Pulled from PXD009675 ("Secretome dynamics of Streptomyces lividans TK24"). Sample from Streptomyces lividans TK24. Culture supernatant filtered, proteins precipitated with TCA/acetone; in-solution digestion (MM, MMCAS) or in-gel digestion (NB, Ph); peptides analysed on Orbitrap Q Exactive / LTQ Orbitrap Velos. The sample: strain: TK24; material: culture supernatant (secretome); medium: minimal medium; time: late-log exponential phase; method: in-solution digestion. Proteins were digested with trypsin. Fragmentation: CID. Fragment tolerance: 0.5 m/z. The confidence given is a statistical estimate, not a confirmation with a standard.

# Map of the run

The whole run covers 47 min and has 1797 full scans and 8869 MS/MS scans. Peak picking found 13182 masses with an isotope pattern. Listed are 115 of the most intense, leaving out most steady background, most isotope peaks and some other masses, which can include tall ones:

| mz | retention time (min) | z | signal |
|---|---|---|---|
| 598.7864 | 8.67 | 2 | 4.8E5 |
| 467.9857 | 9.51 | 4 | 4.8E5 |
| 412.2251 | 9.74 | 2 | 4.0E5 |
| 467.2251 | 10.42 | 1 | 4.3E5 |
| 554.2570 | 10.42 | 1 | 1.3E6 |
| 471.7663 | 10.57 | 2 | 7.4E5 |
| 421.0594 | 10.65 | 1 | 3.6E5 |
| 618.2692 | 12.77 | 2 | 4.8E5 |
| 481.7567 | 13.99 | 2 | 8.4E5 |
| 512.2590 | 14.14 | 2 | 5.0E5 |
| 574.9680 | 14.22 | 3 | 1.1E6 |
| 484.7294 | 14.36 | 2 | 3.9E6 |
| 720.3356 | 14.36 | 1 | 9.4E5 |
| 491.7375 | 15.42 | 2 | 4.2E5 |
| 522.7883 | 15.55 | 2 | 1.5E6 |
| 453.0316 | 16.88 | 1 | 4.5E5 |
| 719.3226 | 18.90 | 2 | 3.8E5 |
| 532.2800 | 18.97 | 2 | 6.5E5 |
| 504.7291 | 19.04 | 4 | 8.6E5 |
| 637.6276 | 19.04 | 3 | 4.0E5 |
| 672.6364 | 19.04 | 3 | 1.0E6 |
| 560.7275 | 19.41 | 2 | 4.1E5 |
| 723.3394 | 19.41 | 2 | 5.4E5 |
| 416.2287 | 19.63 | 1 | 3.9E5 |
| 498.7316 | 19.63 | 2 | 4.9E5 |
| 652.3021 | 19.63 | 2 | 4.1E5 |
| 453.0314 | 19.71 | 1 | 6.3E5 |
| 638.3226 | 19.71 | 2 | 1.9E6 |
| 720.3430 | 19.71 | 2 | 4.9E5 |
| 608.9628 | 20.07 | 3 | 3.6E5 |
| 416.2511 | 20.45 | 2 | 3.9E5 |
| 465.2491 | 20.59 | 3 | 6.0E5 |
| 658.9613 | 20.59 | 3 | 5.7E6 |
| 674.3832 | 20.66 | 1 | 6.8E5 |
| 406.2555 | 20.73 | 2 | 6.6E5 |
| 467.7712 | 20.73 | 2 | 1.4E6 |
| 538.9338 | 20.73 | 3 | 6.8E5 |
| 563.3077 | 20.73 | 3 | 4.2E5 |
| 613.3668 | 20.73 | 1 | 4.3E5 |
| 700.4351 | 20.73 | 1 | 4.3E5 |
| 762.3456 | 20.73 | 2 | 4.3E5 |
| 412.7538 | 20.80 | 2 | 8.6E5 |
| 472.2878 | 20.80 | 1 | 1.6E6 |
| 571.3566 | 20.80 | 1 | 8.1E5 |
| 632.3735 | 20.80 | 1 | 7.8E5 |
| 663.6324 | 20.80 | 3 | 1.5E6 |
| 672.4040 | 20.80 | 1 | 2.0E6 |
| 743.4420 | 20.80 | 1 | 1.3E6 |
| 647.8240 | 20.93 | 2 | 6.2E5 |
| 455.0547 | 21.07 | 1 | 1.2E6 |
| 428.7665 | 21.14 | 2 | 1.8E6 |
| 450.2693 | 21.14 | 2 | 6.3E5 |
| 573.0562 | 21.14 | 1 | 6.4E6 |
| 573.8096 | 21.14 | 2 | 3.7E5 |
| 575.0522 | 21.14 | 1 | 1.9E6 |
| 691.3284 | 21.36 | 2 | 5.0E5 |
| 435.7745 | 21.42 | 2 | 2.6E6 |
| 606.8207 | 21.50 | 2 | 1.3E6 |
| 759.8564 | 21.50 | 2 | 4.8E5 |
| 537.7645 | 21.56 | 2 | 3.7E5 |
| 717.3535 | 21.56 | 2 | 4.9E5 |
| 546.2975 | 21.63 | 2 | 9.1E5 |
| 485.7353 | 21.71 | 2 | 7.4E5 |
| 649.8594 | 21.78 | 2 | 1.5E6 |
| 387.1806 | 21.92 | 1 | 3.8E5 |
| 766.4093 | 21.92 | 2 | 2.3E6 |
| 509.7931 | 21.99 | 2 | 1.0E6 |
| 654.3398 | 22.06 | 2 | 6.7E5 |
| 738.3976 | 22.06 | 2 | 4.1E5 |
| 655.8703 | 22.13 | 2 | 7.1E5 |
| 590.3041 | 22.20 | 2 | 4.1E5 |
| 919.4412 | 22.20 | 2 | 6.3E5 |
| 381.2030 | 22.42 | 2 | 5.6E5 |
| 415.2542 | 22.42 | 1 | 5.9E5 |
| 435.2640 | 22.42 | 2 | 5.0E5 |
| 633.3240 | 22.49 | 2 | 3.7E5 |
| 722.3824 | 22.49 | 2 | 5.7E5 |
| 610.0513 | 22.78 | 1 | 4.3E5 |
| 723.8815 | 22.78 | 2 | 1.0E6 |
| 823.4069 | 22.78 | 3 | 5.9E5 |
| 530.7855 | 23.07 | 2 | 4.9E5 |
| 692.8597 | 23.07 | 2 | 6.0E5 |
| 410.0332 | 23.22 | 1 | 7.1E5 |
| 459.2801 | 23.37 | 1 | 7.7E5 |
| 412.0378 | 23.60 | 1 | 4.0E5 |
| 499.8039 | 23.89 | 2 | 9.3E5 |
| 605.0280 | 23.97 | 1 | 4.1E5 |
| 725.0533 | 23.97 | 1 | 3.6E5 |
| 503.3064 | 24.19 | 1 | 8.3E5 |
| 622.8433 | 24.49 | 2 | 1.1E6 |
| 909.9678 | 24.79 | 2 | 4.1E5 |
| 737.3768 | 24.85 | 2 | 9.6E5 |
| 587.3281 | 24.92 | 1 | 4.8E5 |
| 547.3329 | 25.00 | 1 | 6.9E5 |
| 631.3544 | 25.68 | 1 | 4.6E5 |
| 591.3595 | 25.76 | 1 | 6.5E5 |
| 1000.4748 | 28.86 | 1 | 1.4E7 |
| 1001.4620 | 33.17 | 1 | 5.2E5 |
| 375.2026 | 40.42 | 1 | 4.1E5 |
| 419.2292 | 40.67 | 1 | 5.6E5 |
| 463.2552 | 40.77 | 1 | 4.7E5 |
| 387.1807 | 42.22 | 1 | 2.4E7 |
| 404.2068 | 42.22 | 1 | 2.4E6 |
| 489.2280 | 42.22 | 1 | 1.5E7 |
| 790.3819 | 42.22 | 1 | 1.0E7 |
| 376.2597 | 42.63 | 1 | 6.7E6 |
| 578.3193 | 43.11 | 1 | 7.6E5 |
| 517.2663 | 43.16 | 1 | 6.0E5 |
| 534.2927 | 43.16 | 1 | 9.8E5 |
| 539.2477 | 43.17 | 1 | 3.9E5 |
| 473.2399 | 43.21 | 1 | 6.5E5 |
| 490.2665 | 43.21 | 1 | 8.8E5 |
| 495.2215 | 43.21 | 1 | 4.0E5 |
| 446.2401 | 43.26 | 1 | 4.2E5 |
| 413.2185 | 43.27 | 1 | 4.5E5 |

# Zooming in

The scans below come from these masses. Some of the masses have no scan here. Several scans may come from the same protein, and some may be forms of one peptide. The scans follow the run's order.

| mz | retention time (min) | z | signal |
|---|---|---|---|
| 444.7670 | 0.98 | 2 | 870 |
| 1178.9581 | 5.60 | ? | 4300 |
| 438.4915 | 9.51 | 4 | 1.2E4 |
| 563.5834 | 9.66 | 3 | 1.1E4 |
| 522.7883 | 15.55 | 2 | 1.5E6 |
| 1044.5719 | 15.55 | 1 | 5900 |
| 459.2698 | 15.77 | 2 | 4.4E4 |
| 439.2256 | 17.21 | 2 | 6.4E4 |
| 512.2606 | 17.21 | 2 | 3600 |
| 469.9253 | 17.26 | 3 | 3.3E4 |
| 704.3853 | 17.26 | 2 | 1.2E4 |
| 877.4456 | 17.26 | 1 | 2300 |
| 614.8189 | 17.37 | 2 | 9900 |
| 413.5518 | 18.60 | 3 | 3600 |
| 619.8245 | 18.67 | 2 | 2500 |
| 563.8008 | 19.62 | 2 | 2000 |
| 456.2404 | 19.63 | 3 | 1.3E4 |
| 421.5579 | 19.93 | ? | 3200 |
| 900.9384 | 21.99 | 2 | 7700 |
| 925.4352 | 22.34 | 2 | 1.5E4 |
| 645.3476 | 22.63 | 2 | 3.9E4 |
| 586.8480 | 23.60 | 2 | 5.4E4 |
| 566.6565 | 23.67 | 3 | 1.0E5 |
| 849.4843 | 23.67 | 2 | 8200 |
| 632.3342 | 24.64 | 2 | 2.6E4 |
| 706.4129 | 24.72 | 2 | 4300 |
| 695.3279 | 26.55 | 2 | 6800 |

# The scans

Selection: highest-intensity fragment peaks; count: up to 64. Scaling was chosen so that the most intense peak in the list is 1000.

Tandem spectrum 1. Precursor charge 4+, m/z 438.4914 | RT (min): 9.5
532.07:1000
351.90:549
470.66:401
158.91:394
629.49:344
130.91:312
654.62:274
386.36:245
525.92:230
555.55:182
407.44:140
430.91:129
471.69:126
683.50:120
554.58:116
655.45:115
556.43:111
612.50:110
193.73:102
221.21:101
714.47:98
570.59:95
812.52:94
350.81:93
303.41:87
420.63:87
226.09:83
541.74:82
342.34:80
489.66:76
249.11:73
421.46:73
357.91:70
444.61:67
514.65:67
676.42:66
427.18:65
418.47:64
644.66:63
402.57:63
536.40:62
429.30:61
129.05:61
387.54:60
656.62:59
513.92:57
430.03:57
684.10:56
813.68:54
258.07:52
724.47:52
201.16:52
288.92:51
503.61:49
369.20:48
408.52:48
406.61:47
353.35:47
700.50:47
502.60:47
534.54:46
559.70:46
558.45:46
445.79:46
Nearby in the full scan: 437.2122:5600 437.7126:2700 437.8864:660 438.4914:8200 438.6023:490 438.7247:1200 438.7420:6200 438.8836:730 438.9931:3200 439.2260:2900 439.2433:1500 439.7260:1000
Explained peaks:
y15+++	532.07
y9++	470.66
y13++	654.62
y4	386.36
y10-H2O++ or y15-H2O+++	525.92
b7 or b13++	683.50
b6	612.50
y4++	193.73
y7	714.47
y11++	570.59
b8	812.52
b7++	342.34
y4 13C	387.54
b8 13C	813.68
ID: SAERPAAEPKAEKPAAK (confidence 0.99)
Protein: Secreted protein (SLIV_22200, A0ABM5R4L6)

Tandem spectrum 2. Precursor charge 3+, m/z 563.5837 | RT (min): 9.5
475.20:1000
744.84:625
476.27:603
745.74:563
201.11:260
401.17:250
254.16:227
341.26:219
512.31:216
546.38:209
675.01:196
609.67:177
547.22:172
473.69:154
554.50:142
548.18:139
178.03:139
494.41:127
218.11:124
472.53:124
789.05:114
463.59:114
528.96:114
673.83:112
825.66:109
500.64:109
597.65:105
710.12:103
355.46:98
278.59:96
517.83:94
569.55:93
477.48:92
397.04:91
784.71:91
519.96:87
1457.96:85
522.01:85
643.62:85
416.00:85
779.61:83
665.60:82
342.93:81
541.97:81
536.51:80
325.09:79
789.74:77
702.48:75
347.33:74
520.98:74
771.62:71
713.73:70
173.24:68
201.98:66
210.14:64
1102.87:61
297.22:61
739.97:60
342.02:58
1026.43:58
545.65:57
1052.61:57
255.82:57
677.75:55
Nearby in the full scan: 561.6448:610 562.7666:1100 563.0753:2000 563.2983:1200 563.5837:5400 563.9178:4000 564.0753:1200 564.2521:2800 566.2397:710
Explained peaks:
b10-H2O++	475.20
y16++	744.84
b2	201.11
b3-H2O or y5++	254.16
y6-H2O	546.38
y13++	609.67
b12-H2O++	554.50
y11++	494.41
y2	218.11
y14++	673.83
b11++	519.96
b4-H2O	325.09
b7	702.48
b17++	771.62
a2	173.24
ID: LSAAEDDAHGASGSSDAK (confidence 0.99)
Protein: YncI copper-binding domain-containing protein (SLIV_18485, A0ABM5R2R8)

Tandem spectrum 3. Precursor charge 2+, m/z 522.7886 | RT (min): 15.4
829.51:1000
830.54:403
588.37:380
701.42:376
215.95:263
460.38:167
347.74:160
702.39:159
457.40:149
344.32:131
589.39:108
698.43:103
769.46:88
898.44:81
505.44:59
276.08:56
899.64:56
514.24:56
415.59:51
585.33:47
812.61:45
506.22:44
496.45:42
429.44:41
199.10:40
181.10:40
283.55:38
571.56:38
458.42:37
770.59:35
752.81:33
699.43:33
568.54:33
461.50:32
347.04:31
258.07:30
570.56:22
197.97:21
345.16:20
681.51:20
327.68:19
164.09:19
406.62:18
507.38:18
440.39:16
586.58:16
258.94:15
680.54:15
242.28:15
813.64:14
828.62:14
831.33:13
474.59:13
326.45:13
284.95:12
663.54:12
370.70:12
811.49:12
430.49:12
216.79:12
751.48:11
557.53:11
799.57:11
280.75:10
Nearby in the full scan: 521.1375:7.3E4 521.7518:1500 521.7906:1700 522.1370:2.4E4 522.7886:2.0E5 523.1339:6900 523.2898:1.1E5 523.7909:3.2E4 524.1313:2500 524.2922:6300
Explained peaks:
y7	829.51
y7 13C	830.54
y5	588.37
y6	701.42
b2	215.95
y4	460.38
y6 13C	702.39
b4	457.40
b3	344.32
y5 13C	589.39
b6	698.43
b7	769.46
b8	898.44
y2	276.08
b5	585.33
b2-NH3	199.10
b4 13C	458.42
b7 13C	770.59
b6 13C	699.43
y4 13C	461.50
ID: SQQIQIAEK (confidence 0.99)
Protein: Secreted protein (SLIV_22200, A0ABM5R4L6)

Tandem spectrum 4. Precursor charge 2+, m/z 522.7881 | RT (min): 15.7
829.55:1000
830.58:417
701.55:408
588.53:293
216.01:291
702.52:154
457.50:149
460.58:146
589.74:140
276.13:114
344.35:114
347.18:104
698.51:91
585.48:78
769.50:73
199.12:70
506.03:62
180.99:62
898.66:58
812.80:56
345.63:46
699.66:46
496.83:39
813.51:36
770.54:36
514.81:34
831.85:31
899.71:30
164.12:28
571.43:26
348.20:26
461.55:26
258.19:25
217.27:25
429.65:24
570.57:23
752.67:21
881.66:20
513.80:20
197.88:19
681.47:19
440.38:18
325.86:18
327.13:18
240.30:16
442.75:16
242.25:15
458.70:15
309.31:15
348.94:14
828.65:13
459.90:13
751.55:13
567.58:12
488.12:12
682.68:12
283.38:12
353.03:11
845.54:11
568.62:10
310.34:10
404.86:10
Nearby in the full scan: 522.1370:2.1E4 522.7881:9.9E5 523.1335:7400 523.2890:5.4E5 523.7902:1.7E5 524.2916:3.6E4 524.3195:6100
The same precursor as scan 3 and at about the same time. Recurring here: that scan's b6, b7, b8, y2, y4, y5, y6 and y7.
Explained peaks:
y7	829.55
y7 13C	830.58
y6	701.55
y5	588.53
b2	216.01
y6 13C	702.52
b4	457.50
y4	460.58
y2	276.13
b3	344.35
y3	347.18
b6	698.51
b5	585.48
b7	769.50
b2-NH3	199.12
b8	898.66
b6 13C	699.66
b7 13C	770.54
b8 13C	899.71
y5-NH3	571.43
y4 13C	461.55
y2-H2O	258.19
y5-H2O	570.57
b8-NH3	881.66
ID: SQQIQIAEK (confidence 0.99)
Protein: Secreted protein (SLIV_22200, A0ABM5R4L6)

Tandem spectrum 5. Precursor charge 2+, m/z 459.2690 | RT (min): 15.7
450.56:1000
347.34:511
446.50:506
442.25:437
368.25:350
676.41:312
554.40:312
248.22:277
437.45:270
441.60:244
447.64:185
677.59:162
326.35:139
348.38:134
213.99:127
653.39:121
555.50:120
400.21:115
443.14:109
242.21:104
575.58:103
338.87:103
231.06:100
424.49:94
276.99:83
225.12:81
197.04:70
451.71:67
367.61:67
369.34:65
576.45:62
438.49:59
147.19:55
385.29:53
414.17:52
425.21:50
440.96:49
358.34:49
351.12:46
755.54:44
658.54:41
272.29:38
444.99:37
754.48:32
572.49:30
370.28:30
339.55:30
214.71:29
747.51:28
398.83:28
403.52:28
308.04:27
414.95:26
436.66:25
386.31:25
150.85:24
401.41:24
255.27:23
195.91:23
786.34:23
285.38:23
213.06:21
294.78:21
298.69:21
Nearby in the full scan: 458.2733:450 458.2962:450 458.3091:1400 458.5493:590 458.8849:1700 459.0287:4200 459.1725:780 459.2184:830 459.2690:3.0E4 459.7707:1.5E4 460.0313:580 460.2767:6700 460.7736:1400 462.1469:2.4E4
Explained peaks:
parent-H2O++	450.56
y3	347.34
y4	446.50
y6	676.41
b5-NH3	554.40
y2	248.22
y4 13C	447.64
y6 13C	677.59
b3-NH3	326.35
b6-NH3	653.39
b5-NH3 13C	555.50
b2	242.21
y6++	338.87
b2-NH3	225.12
y1	147.19
y6-H2O	658.54
b7-NH3	754.48
ID: QITEVVTK (confidence 0.99)
Protein: YncI copper-binding domain-containing protein (SLIV_18485, A0ABM5R2R8)

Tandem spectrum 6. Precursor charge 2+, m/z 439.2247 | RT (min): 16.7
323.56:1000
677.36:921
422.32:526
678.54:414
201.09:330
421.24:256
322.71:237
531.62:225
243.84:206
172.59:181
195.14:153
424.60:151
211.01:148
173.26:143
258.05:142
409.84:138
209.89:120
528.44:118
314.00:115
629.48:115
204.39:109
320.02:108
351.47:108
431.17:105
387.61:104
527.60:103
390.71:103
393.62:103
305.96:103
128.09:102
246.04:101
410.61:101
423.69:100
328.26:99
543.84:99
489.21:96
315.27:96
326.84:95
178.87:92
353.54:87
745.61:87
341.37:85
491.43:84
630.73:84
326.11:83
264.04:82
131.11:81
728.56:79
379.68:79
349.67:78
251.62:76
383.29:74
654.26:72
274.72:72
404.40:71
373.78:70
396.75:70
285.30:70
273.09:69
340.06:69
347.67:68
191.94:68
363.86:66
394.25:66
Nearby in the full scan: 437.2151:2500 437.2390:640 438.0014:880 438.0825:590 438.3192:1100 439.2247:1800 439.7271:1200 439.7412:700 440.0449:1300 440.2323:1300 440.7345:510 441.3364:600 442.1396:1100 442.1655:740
Explained peaks:
y6	677.36
y6 13C	678.54
b2	201.09
a2	173.26
y2	204.39
y5	491.43
ID: VTWTADGK (confidence 0.85); else none of these (confidence 0.15)
Protein: YncI copper-binding domain-containing protein (SLIV_18485, A0ABM5R2R8)

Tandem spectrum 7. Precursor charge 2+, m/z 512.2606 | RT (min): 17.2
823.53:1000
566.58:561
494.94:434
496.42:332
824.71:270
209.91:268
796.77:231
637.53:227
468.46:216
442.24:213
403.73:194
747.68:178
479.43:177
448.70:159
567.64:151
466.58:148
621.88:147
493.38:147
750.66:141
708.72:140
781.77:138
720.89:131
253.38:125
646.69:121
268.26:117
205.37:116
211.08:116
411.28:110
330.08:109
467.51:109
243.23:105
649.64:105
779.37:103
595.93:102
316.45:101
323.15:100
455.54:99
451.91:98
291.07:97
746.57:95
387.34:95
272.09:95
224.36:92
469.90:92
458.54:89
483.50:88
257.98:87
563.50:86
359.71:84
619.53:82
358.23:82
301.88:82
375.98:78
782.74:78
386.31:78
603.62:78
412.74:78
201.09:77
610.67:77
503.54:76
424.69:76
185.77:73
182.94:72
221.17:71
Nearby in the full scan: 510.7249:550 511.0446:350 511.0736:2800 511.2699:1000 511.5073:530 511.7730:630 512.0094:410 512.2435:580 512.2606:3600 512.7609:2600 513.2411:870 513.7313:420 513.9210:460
Explained peaks:
y7	823.53
y4	566.58
y7 13C	824.71
y5	637.53
y4 13C	567.64
b7	750.66
y6	708.72
b3	316.45
b4	387.34
b5	458.54
b6-H2O	603.62
parent-H2O++	503.54
ID: VTDAAYEVR (confidence 0.99)
Protein: Aminopeptidase N (pepN, Q11010)

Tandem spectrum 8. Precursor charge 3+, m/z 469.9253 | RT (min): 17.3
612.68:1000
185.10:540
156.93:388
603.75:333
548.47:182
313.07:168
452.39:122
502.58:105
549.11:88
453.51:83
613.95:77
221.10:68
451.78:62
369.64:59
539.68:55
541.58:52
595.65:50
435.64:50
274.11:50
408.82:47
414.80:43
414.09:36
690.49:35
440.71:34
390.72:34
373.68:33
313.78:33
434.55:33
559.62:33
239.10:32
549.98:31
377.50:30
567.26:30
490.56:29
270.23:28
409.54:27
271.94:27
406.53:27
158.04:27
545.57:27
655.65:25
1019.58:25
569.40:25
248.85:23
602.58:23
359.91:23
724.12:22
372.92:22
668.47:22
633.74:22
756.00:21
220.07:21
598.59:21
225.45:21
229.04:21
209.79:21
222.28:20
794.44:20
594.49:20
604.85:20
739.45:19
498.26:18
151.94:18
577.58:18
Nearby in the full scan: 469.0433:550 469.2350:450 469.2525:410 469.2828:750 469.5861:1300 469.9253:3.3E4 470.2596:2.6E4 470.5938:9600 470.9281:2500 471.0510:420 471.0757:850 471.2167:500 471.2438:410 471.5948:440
Explained peaks:
y10++	612.68
b2	185.10
a2 or y1-H2O	156.93
y10-NH3++ or y10-H2O++	603.75
y9++	548.47
b3	313.07
y4	502.58
a5	549.11
y2	274.11
b4	414.09
ID: AIQTYSNKEVVR (confidence 0.99)
Protein: YncI copper-binding domain-containing protein (SLIV_18485, A0ABM5R2R8)

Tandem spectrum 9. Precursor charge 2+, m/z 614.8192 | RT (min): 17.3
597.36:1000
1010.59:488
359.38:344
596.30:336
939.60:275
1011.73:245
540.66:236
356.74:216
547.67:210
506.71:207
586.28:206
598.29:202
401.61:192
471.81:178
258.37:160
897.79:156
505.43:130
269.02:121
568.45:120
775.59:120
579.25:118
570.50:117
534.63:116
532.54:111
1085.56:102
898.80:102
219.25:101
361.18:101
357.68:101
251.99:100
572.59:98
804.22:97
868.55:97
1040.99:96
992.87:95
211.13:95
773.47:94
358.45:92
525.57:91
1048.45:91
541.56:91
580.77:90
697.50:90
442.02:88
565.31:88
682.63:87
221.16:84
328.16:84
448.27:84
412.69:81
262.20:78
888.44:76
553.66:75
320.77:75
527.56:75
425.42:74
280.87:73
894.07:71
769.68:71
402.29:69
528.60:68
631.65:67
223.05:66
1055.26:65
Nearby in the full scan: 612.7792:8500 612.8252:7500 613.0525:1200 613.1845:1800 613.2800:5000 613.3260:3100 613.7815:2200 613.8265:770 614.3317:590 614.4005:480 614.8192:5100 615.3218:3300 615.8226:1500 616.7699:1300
Explained peaks:
b11	1010.59
b10	939.60
b11 13C	1011.73
b5	540.66
y2	219.25
y4	361.18
b9	868.55
b5 13C	541.56
b7	682.63
y10	888.44
a8	769.68
ID: ALRAQAADAAAAE (confidence 0.99)
Protein: Aminopeptidase N (pepN, Q11010)

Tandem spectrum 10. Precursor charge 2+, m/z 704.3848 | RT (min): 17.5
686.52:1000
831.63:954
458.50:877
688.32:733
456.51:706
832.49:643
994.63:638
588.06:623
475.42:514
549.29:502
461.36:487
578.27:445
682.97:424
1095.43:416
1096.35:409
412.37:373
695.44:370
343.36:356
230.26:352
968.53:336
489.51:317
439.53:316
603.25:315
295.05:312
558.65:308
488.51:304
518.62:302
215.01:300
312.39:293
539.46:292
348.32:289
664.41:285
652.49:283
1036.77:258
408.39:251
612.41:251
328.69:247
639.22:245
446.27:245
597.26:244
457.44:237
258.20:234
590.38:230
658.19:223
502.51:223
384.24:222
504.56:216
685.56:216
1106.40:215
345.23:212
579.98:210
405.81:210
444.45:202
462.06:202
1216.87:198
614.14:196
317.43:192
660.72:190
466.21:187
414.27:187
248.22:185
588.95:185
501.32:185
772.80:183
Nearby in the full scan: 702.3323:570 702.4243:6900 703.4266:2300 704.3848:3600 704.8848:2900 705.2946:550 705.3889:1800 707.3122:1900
Explained peaks:
y7	831.63
y7 13C	832.49
y8	994.63
y9	1095.43
parent-H2O++	695.44
b6	664.41
y5-H2O or y10++	612.41
y4	502.51
b4	414.27
ID: AIQTYSNKEVVR (confidence 0.98)
Protein: YncI copper-binding domain-containing protein (SLIV_18485, A0ABM5R2R8)

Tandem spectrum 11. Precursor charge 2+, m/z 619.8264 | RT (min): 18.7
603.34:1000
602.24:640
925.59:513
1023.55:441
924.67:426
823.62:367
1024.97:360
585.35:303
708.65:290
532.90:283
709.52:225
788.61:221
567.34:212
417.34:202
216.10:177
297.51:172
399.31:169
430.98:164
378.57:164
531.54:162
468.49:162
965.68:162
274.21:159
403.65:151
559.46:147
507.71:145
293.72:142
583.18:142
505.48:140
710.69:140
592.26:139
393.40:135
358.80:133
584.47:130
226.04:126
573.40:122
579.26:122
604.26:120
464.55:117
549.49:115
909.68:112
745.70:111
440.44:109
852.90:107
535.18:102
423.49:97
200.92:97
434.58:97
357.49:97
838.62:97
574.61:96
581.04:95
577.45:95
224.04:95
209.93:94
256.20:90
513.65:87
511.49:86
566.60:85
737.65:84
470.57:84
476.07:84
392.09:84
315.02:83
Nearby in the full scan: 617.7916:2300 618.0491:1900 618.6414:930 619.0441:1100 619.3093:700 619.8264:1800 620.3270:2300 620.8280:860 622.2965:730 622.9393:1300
Compared with scan 7, the neutral mass is about 215.13 Da heavier. Recurring here: that scan's y4, y6 and y7. Moved by the same mass: scan 7's b3 to 531.54 (b5 here), b4 to 602.24 (b6 here), b7 to 965.68 (b9 here).
Explained peaks:
b6	602.24
y9	1023.55
y8	924.67
y7	823.62
y6	708.65
b3-H2O	297.51
b4-NH3	399.31
b5	531.54
b9	965.68
y2	274.21
b6-H2O	584.47
y4-NH3	549.49
y4	566.60
ID: SKVTDAAYEVR (confidence 0.99)
Protein: Aminopeptidase N (pepN, Q11010)

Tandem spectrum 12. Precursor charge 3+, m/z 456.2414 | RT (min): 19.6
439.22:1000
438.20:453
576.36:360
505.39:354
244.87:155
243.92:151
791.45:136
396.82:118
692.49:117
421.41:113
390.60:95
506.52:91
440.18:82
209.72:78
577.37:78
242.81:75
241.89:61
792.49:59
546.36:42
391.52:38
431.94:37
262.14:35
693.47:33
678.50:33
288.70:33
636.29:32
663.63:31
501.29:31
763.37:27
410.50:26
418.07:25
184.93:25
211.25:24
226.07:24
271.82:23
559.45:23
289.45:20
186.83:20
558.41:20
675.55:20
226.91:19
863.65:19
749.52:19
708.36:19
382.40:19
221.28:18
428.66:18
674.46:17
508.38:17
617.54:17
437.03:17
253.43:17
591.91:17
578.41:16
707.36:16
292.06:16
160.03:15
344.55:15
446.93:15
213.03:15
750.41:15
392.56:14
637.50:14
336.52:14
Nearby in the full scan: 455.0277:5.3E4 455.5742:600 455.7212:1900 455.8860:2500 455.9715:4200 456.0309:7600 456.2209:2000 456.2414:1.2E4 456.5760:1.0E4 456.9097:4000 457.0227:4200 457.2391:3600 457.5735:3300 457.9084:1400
Explained peaks:
y5	576.36
y4	505.39
b8	791.45
b7	692.49
y3	390.60
y5 13C	577.37
b8 13C	792.49
y2	262.14
b7 13C	693.47
y5++	288.70
ID: ALLHAGEVADQSR (confidence 0.99)
Protein: Dihydrolipoyl dehydrogenase (SLIV_26810, A0ABM5R775)

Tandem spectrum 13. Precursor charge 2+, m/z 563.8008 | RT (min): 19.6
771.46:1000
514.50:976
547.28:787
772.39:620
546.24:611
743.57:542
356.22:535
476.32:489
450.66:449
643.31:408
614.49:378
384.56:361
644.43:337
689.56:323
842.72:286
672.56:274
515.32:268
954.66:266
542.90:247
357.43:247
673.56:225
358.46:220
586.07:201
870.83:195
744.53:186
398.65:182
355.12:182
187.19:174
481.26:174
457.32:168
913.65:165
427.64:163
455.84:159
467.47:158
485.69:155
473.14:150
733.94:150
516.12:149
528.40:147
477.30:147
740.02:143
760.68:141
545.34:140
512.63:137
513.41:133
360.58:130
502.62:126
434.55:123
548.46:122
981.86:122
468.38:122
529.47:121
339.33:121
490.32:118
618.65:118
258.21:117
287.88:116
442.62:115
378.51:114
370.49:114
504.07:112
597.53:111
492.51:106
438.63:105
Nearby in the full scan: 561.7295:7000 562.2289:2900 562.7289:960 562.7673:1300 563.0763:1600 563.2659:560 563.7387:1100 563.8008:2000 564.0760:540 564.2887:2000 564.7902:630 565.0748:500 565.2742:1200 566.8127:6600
Explained peaks:
y6	743.57
b5	384.56
b8	689.56
y7	842.72
y5	672.56
y6 13C	744.53
y8	913.65
b7	618.65
ID: AAAAVAYAYQK (confidence 0.90)
Protein: NPL/P60 family secreted protein (SLIV_14395, A0ABM5R0W5)

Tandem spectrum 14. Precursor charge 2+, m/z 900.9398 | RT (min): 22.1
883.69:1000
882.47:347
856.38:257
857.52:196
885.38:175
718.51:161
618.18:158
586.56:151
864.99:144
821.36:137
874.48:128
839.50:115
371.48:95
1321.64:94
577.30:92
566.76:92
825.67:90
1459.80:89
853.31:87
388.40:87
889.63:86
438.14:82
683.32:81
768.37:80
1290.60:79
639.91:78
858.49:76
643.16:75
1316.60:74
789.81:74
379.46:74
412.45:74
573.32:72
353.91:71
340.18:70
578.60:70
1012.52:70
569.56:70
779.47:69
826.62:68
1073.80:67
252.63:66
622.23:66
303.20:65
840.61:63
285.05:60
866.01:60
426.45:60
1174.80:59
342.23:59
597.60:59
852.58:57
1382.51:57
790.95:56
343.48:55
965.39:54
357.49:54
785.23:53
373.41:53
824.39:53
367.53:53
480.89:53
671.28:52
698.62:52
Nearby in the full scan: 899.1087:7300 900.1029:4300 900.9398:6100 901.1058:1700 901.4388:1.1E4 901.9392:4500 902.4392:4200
Explained peaks:
a8	885.38
y6	718.51
y12	1321.64
y3	388.40
b7-NH3	768.37
b9	1012.52
y10	1073.80
y11	1174.80
b7	785.23
ID: NAM(+15.99)M(+15.99)FTGQVATTQLQK (confidence 0.90)
Protein: ABC transporter lipoprotein BldKB (SLIV_12815, A0ABM5R056)

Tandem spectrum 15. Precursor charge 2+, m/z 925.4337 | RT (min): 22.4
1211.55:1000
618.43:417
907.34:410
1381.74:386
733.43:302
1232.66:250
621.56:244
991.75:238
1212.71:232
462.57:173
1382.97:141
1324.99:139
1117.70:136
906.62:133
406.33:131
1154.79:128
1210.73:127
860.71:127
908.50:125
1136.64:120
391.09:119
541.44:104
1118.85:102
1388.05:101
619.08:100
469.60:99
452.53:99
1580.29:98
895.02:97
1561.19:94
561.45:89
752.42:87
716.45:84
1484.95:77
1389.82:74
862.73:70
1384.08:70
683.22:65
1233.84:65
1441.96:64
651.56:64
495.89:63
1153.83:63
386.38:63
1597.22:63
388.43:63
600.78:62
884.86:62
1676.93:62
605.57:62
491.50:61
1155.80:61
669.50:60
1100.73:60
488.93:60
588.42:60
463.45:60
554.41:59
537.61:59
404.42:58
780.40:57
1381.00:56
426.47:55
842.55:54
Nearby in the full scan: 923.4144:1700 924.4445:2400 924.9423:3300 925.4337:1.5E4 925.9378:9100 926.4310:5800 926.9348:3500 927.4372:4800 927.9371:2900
Explained peaks:
y11	1211.55
y6	618.43
y13	1381.74
y7	733.43
b12	1232.66
b7-H2O	621.56
y9	991.75
y11 13C	1212.71
y4	462.57
y12	1324.99
b11	1117.70
y10	1154.79
y10-H2O	1136.64
y3	391.09
b11 13C	1118.85
b5	469.60
y5	561.45
y7-NH3	716.45
y8	862.73
b12 13C	1233.84
b15-H2O	1441.96
y10 13C	1155.80
b11-NH3	1100.73
y4 13C	463.45
b9-NH3	842.55
ID: GPVSQGLGYEEN(+0.98)GVATDR (confidence 0.99)
Protein: Dihydrolipoyl dehydrogenase (SLIV_26810, A0ABM5R775)

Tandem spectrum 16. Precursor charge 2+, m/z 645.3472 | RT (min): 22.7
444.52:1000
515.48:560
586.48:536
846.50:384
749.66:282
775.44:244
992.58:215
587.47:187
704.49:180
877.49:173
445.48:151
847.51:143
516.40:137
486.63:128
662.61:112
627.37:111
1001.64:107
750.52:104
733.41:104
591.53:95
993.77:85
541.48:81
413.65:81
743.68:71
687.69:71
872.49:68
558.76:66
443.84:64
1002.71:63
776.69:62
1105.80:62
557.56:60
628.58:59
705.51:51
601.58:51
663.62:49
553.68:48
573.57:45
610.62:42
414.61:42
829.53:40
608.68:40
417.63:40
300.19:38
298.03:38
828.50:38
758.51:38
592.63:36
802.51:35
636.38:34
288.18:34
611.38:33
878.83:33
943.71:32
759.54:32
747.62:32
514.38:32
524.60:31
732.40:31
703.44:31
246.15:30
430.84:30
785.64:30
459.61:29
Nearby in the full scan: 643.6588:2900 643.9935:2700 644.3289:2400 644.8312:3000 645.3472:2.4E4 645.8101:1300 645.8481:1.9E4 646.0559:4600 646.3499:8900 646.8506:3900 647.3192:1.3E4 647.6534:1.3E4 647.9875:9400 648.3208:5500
Explained peaks:
y4	444.52
y5	515.48
y6	586.48
b8	846.50
y7	749.66
b7	775.44
y9	992.58
y6 13C	587.47
b6	704.49
y8	877.49
y4 13C	445.48
b8 13C	847.51
y5 13C	516.40
y7 13C	750.52
y9 13C	993.77
b5	541.48
b4	413.65
y10	1105.80
b6 13C	705.51
b8-NH3	829.53
b8-H2O	828.50
b7-NH3	758.51
b9	943.71
b5-NH3	524.60
y2	246.15
ID: LAIDQYAAPTAR (confidence 0.99)
Protein: Aminopeptidase N (pepN, Q11010)

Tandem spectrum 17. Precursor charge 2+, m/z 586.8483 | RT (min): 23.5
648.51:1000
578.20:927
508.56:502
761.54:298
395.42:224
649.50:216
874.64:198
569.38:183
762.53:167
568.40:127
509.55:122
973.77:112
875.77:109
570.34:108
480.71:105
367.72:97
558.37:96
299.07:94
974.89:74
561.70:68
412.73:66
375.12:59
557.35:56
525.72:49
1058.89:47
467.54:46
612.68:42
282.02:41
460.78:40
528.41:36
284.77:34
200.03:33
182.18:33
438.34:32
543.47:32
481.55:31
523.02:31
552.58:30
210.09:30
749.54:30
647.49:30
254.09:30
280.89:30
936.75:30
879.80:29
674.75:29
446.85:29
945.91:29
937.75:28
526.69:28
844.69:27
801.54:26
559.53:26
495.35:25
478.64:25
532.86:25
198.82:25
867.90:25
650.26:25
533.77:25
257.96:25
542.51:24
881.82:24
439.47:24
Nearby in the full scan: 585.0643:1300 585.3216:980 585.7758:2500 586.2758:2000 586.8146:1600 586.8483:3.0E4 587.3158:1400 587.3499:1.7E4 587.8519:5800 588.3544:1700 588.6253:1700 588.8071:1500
Explained peaks:
y6	648.51
parent-H2O++	578.20
b5-NH3	508.56
y7	761.54
b4-NH3	395.42
y6 13C	649.50
y8	874.64
y7 13C	762.53
b5-NH3 13C	509.55
y9	973.77
y8 13C	875.77
b3	299.07
y9 13C	974.89
b6	612.68
b2-H2O	182.18
y5-H2O	543.47
b9-H2O	879.80
ID: QAVLISTALEK (confidence 0.99)
Protein: ABC transporter lipoprotein BldKB (SLIV_12815, A0ABM5R056)

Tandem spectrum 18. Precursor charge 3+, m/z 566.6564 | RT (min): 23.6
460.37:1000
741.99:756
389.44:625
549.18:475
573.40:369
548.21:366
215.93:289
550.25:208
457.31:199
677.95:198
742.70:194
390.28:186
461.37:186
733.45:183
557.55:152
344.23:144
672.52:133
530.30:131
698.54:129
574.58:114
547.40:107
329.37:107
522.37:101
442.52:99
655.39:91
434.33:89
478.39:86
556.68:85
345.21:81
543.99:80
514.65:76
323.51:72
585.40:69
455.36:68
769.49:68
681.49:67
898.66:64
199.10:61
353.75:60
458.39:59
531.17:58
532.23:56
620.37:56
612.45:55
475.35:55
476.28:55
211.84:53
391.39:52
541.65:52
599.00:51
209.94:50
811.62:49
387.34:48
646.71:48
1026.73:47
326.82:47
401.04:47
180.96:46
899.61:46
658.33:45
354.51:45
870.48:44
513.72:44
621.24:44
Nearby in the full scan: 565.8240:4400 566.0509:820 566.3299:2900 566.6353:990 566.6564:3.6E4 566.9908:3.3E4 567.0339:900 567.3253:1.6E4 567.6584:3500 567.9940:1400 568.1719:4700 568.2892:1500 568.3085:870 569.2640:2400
Relative to scan 3, this peptide measures about 653.38 Da heavier. Recurring here: scan 3's b3, b4, b5, b6, b7 and b8.
Explained peaks:
y5	460.37
y14++	741.99
y4	389.44
y6	573.40
b4	457.31
y13++	677.95
y4 13C	390.28
y5 13C	461.37
y11++	557.55
b3	344.23
y7	672.52
b6	698.54
y6 13C	574.58
b12++ or y7-NH3	655.39
b5	585.40
b7	769.49
b6-NH3	681.49
b8	898.66
b4 13C	458.39
y12-H2O++	612.45
b9	1026.73
y8++	401.04
b8 13C	899.61
ID: SQQIQIAEKVLAGQGK (confidence 0.99)
Protein: Secreted protein (SLIV_22200, A0ABM5R4L6)

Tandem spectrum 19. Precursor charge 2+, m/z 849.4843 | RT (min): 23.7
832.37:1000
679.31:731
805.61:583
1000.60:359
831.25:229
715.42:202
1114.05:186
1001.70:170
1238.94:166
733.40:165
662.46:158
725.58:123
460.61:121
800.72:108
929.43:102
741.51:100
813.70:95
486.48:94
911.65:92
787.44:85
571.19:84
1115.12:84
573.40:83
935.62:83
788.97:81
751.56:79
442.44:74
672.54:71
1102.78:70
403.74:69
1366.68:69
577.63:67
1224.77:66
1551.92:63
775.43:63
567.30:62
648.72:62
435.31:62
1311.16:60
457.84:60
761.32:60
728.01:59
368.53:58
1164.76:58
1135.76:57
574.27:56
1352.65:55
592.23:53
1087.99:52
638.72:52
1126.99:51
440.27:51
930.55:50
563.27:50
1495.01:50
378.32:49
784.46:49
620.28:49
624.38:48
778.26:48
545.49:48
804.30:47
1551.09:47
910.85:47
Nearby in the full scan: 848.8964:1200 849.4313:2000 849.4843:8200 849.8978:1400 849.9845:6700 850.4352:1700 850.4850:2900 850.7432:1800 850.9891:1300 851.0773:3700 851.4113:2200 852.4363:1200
The same neutral mass as scan 18, in a different charge state and at about the same time. Shared peaks include scan 18's y5, y6 and y7.
Explained peaks:
y10	1000.60
y11	1114.05
y10 13C	1001.70
b11	1238.94
y14-H2O++	733.40
y5	460.61
y8	800.72
a7	741.51
y9-H2O	911.65
y11 13C	1115.12
y6	573.40
b7-H2O	751.56
y5-H2O	442.44
y7	672.54
b15	1551.92
b4-NH3	440.27
b14	1495.01
ID: SQQIQIAEKVLAGQGK (confidence 0.99)
Protein: Secreted protein (SLIV_22200, A0ABM5R4L6)

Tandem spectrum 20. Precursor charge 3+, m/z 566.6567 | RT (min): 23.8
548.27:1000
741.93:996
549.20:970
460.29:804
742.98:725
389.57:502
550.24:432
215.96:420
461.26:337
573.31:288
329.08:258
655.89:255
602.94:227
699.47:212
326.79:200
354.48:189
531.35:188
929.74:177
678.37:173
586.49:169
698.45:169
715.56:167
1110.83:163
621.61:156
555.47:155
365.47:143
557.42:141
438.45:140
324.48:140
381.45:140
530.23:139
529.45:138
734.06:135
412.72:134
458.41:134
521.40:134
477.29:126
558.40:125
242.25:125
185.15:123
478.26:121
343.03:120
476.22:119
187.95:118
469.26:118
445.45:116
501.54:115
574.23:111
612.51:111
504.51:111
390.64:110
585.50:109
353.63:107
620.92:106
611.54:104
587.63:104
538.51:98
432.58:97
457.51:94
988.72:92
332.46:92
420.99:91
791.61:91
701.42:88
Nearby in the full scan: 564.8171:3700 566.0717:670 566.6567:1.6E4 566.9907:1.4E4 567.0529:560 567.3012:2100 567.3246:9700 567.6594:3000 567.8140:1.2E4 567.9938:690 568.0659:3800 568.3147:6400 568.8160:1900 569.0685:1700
The same precursor as scan 18 and at about the same time. The peaks in common include scan 18's b5, b6, y4, y5, y6 and y14++.
Explained peaks:
y14++	741.93
y5	460.29
y4	389.57
b2	215.96
y5 13C	461.26
y6	573.31
y9	929.74
b6	698.45
y12++	621.61
y11++ or a5	557.42
y6 13C	574.23
y4 13C	390.64
b5	585.50
ID: SQQIQIAEKVLAGQGK (confidence 0.99)
Protein: Secreted protein (SLIV_22200, A0ABM5R4L6)

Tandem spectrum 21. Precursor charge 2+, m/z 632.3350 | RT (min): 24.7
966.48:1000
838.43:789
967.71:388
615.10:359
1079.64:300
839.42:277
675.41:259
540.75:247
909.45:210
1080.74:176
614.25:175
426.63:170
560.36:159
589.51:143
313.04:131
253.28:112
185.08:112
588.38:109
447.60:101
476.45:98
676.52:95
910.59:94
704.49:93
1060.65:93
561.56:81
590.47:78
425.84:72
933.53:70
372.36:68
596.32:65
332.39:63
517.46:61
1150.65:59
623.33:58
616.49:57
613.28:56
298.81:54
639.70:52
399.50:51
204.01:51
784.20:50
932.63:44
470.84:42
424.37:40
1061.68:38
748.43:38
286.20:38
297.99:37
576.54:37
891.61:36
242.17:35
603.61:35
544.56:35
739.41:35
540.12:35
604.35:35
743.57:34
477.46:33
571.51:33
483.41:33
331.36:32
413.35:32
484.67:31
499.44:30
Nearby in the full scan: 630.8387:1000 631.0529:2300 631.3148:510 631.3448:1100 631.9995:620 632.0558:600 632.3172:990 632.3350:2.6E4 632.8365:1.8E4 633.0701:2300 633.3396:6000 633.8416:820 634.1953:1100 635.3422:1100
Explained peaks:
y10	966.48
y8	838.43
y11	1079.64
y8 13C	839.42
y7	675.41
y11++	540.75
y9	909.45
y11 13C	1080.74
b5	426.63
y6	560.36
b6	589.51
b2	185.08
y5	447.60
y7 13C	676.52
y9 13C	910.59
b7	704.49
b11	1060.65
y4	332.39
y12	1150.65
b9	932.63
y9-H2O	891.61
b6-H2O	571.51
ID: IAIGAYDLDGAGK (confidence 0.99)
Protein: Aminopeptidase N (pepN, Q11010)

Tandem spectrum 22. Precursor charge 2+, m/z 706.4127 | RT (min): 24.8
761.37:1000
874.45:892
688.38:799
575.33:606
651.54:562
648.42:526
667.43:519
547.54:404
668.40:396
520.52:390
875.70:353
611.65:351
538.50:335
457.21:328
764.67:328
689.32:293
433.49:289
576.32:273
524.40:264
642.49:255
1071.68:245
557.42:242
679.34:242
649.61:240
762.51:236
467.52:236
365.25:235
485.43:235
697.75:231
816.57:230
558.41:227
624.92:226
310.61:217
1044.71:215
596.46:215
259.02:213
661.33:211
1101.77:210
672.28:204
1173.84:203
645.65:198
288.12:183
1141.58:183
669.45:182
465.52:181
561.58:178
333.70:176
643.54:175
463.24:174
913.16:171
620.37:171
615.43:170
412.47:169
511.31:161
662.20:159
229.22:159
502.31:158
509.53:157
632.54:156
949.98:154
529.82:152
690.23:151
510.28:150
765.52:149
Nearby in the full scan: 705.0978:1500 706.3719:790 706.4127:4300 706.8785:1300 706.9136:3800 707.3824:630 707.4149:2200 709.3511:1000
Relative to scan 17, this peptide measures about 239.13 Da heavier. Shared peaks include that scan's y6, y7 and y8. Shifted by that mass: scan 17's b3 to 538.50 (b5 here).
Explained peaks:
y7	761.37
y8	874.45
b6	651.54
y6	648.42
b5-H2O	520.52
b5	538.50
b7	764.67
y6 13C	649.61
y7 13C	762.51
parent-H2O++	697.75
y10	1044.71
y5	561.58
a5	510.28
b7 13C	765.52
ID: (-17.03)-QKQAVLISTALEK (confidence 0.90)
Protein: ABC transporter lipoprotein BldKB (SLIV_12815, A0ABM5R056)

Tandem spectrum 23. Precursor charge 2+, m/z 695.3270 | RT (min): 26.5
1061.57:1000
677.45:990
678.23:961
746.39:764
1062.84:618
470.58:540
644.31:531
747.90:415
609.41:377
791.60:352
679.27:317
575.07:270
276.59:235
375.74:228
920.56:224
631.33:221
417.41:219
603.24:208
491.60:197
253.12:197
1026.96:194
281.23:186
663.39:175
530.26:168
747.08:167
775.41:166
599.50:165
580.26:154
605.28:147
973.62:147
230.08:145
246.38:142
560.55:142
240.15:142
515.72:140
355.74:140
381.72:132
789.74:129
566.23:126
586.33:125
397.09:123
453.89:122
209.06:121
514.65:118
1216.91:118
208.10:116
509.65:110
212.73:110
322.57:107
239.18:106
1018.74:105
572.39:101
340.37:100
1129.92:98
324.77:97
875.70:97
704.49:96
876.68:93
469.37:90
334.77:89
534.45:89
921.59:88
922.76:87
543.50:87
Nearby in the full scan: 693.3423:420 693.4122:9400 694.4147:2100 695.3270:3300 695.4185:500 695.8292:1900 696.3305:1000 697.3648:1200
Explained peaks:
y8	1061.57
y6	746.39
y4	470.58
b5	644.31
b6	791.60
b7	920.56
y5	599.50
b2	230.08
y7	875.70
b7 13C	921.59
ID: DNVWEFEPTPR (confidence 0.99)
Protein: Aminopeptidase N (pepN, Q11010)

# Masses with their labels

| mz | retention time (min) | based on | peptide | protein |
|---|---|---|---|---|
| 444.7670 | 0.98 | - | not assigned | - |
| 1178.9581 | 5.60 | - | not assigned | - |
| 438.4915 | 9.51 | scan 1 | SAERPAAEPKAEKPAAK | Secreted protein (A0ABM5R4L6) |
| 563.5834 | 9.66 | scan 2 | LSAAEDDAHGASGSSDAK | YncI copper-binding domain-containing protein (A0ABM5R2R8) |
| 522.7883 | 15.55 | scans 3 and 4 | SQQIQIAEK | Secreted protein (A0ABM5R4L6) |
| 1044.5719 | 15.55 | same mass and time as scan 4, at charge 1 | SQQIQIAEK | Secreted protein (A0ABM5R4L6) |
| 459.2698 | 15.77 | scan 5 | QITEVVTK | YncI copper-binding domain-containing protein (A0ABM5R2R8) |
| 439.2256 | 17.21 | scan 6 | VTWTADGK | YncI copper-binding domain-containing protein (A0ABM5R2R8) |
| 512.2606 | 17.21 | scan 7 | VTDAAYEVR | pepN |
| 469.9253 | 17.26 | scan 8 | AIQTYSNKEVVR | YncI copper-binding domain-containing protein (A0ABM5R2R8) |
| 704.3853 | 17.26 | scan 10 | AIQTYSNKEVVR | YncI copper-binding domain-containing protein (A0ABM5R2R8) |
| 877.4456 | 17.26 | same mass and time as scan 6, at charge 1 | VTWTADGK | YncI copper-binding domain-containing protein (A0ABM5R2R8) |
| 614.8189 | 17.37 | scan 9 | ALRAQAADAAAAE | pepN |
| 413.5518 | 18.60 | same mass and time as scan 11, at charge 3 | SKVTDAAYEVR | pepN |
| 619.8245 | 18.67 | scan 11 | SKVTDAAYEVR | pepN |
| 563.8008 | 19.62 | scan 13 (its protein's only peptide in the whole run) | AAAAVAYAYQK | NPL/P60 family secreted protein (A0ABM5R0W5) (rests on one peptide) |
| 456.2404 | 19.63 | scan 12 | ALLHAGEVADQSR | Dihydrolipoyl dehydrogenase (A0ABM5R775) |
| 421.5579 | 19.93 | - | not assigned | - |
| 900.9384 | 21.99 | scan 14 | NAM(+15.99)M(+15.99)FTGQVATTQLQK | ABC transporter lipoprotein BldKB (A0ABM5R056) |
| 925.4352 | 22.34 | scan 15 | GPVSQGLGYEEN(+0.98)GVATDR | Dihydrolipoyl dehydrogenase (A0ABM5R775) |
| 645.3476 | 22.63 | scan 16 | LAIDQYAAPTAR | pepN |
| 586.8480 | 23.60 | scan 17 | QAVLISTALEK | ABC transporter lipoprotein BldKB (A0ABM5R056) |
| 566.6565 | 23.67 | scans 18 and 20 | SQQIQIAEKVLAGQGK | Secreted protein (A0ABM5R4L6) |
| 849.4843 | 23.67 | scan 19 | SQQIQIAEKVLAGQGK | Secreted protein (A0ABM5R4L6) |
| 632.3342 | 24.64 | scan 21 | IAIGAYDLDGAGK | pepN |
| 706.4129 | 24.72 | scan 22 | (-17.03)-QKQAVLISTALEK | ABC transporter lipoprotein BldKB (A0ABM5R056) |
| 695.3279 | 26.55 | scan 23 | DNVWEFEPTPR | pepN |

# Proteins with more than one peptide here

- Scans 1, 3, 4, 18, 19 and 20: 3 peptides of Secreted protein (SLIV_22200, A0ABM5R4L6). These scans cover residues 96-111 and 162-178 of its 244 residues.
- Scans 2, 5, 6, 8 and 10: 4 peptides of YncI copper-binding domain-containing protein (SLIV_18485, A0ABM5R2R8). These scans cover residues 100-115, 143-154 and 175-192 of its 253 residues.
- Scans 7, 9, 11, 16, 21 and 23: 6 peptides of Aminopeptidase N (pepN, Q11010). These scans cover residues 173-183, 282-292, 493-505, 617-628 and 845-857 of its 857 residues.
- Scans 12 and 15: 2 peptides of Dihydrolipoyl dehydrogenase (SLIV_26810, A0ABM5R775). These scans cover residues 80-92 and 292-309 of its 486 residues.
- Scans 14, 17 and 22: 3 peptides of ABC transporter lipoprotein BldKB (SLIV_12815, A0ABM5R056). These scans cover residues 317-332 and 449-461 of its 600 residues.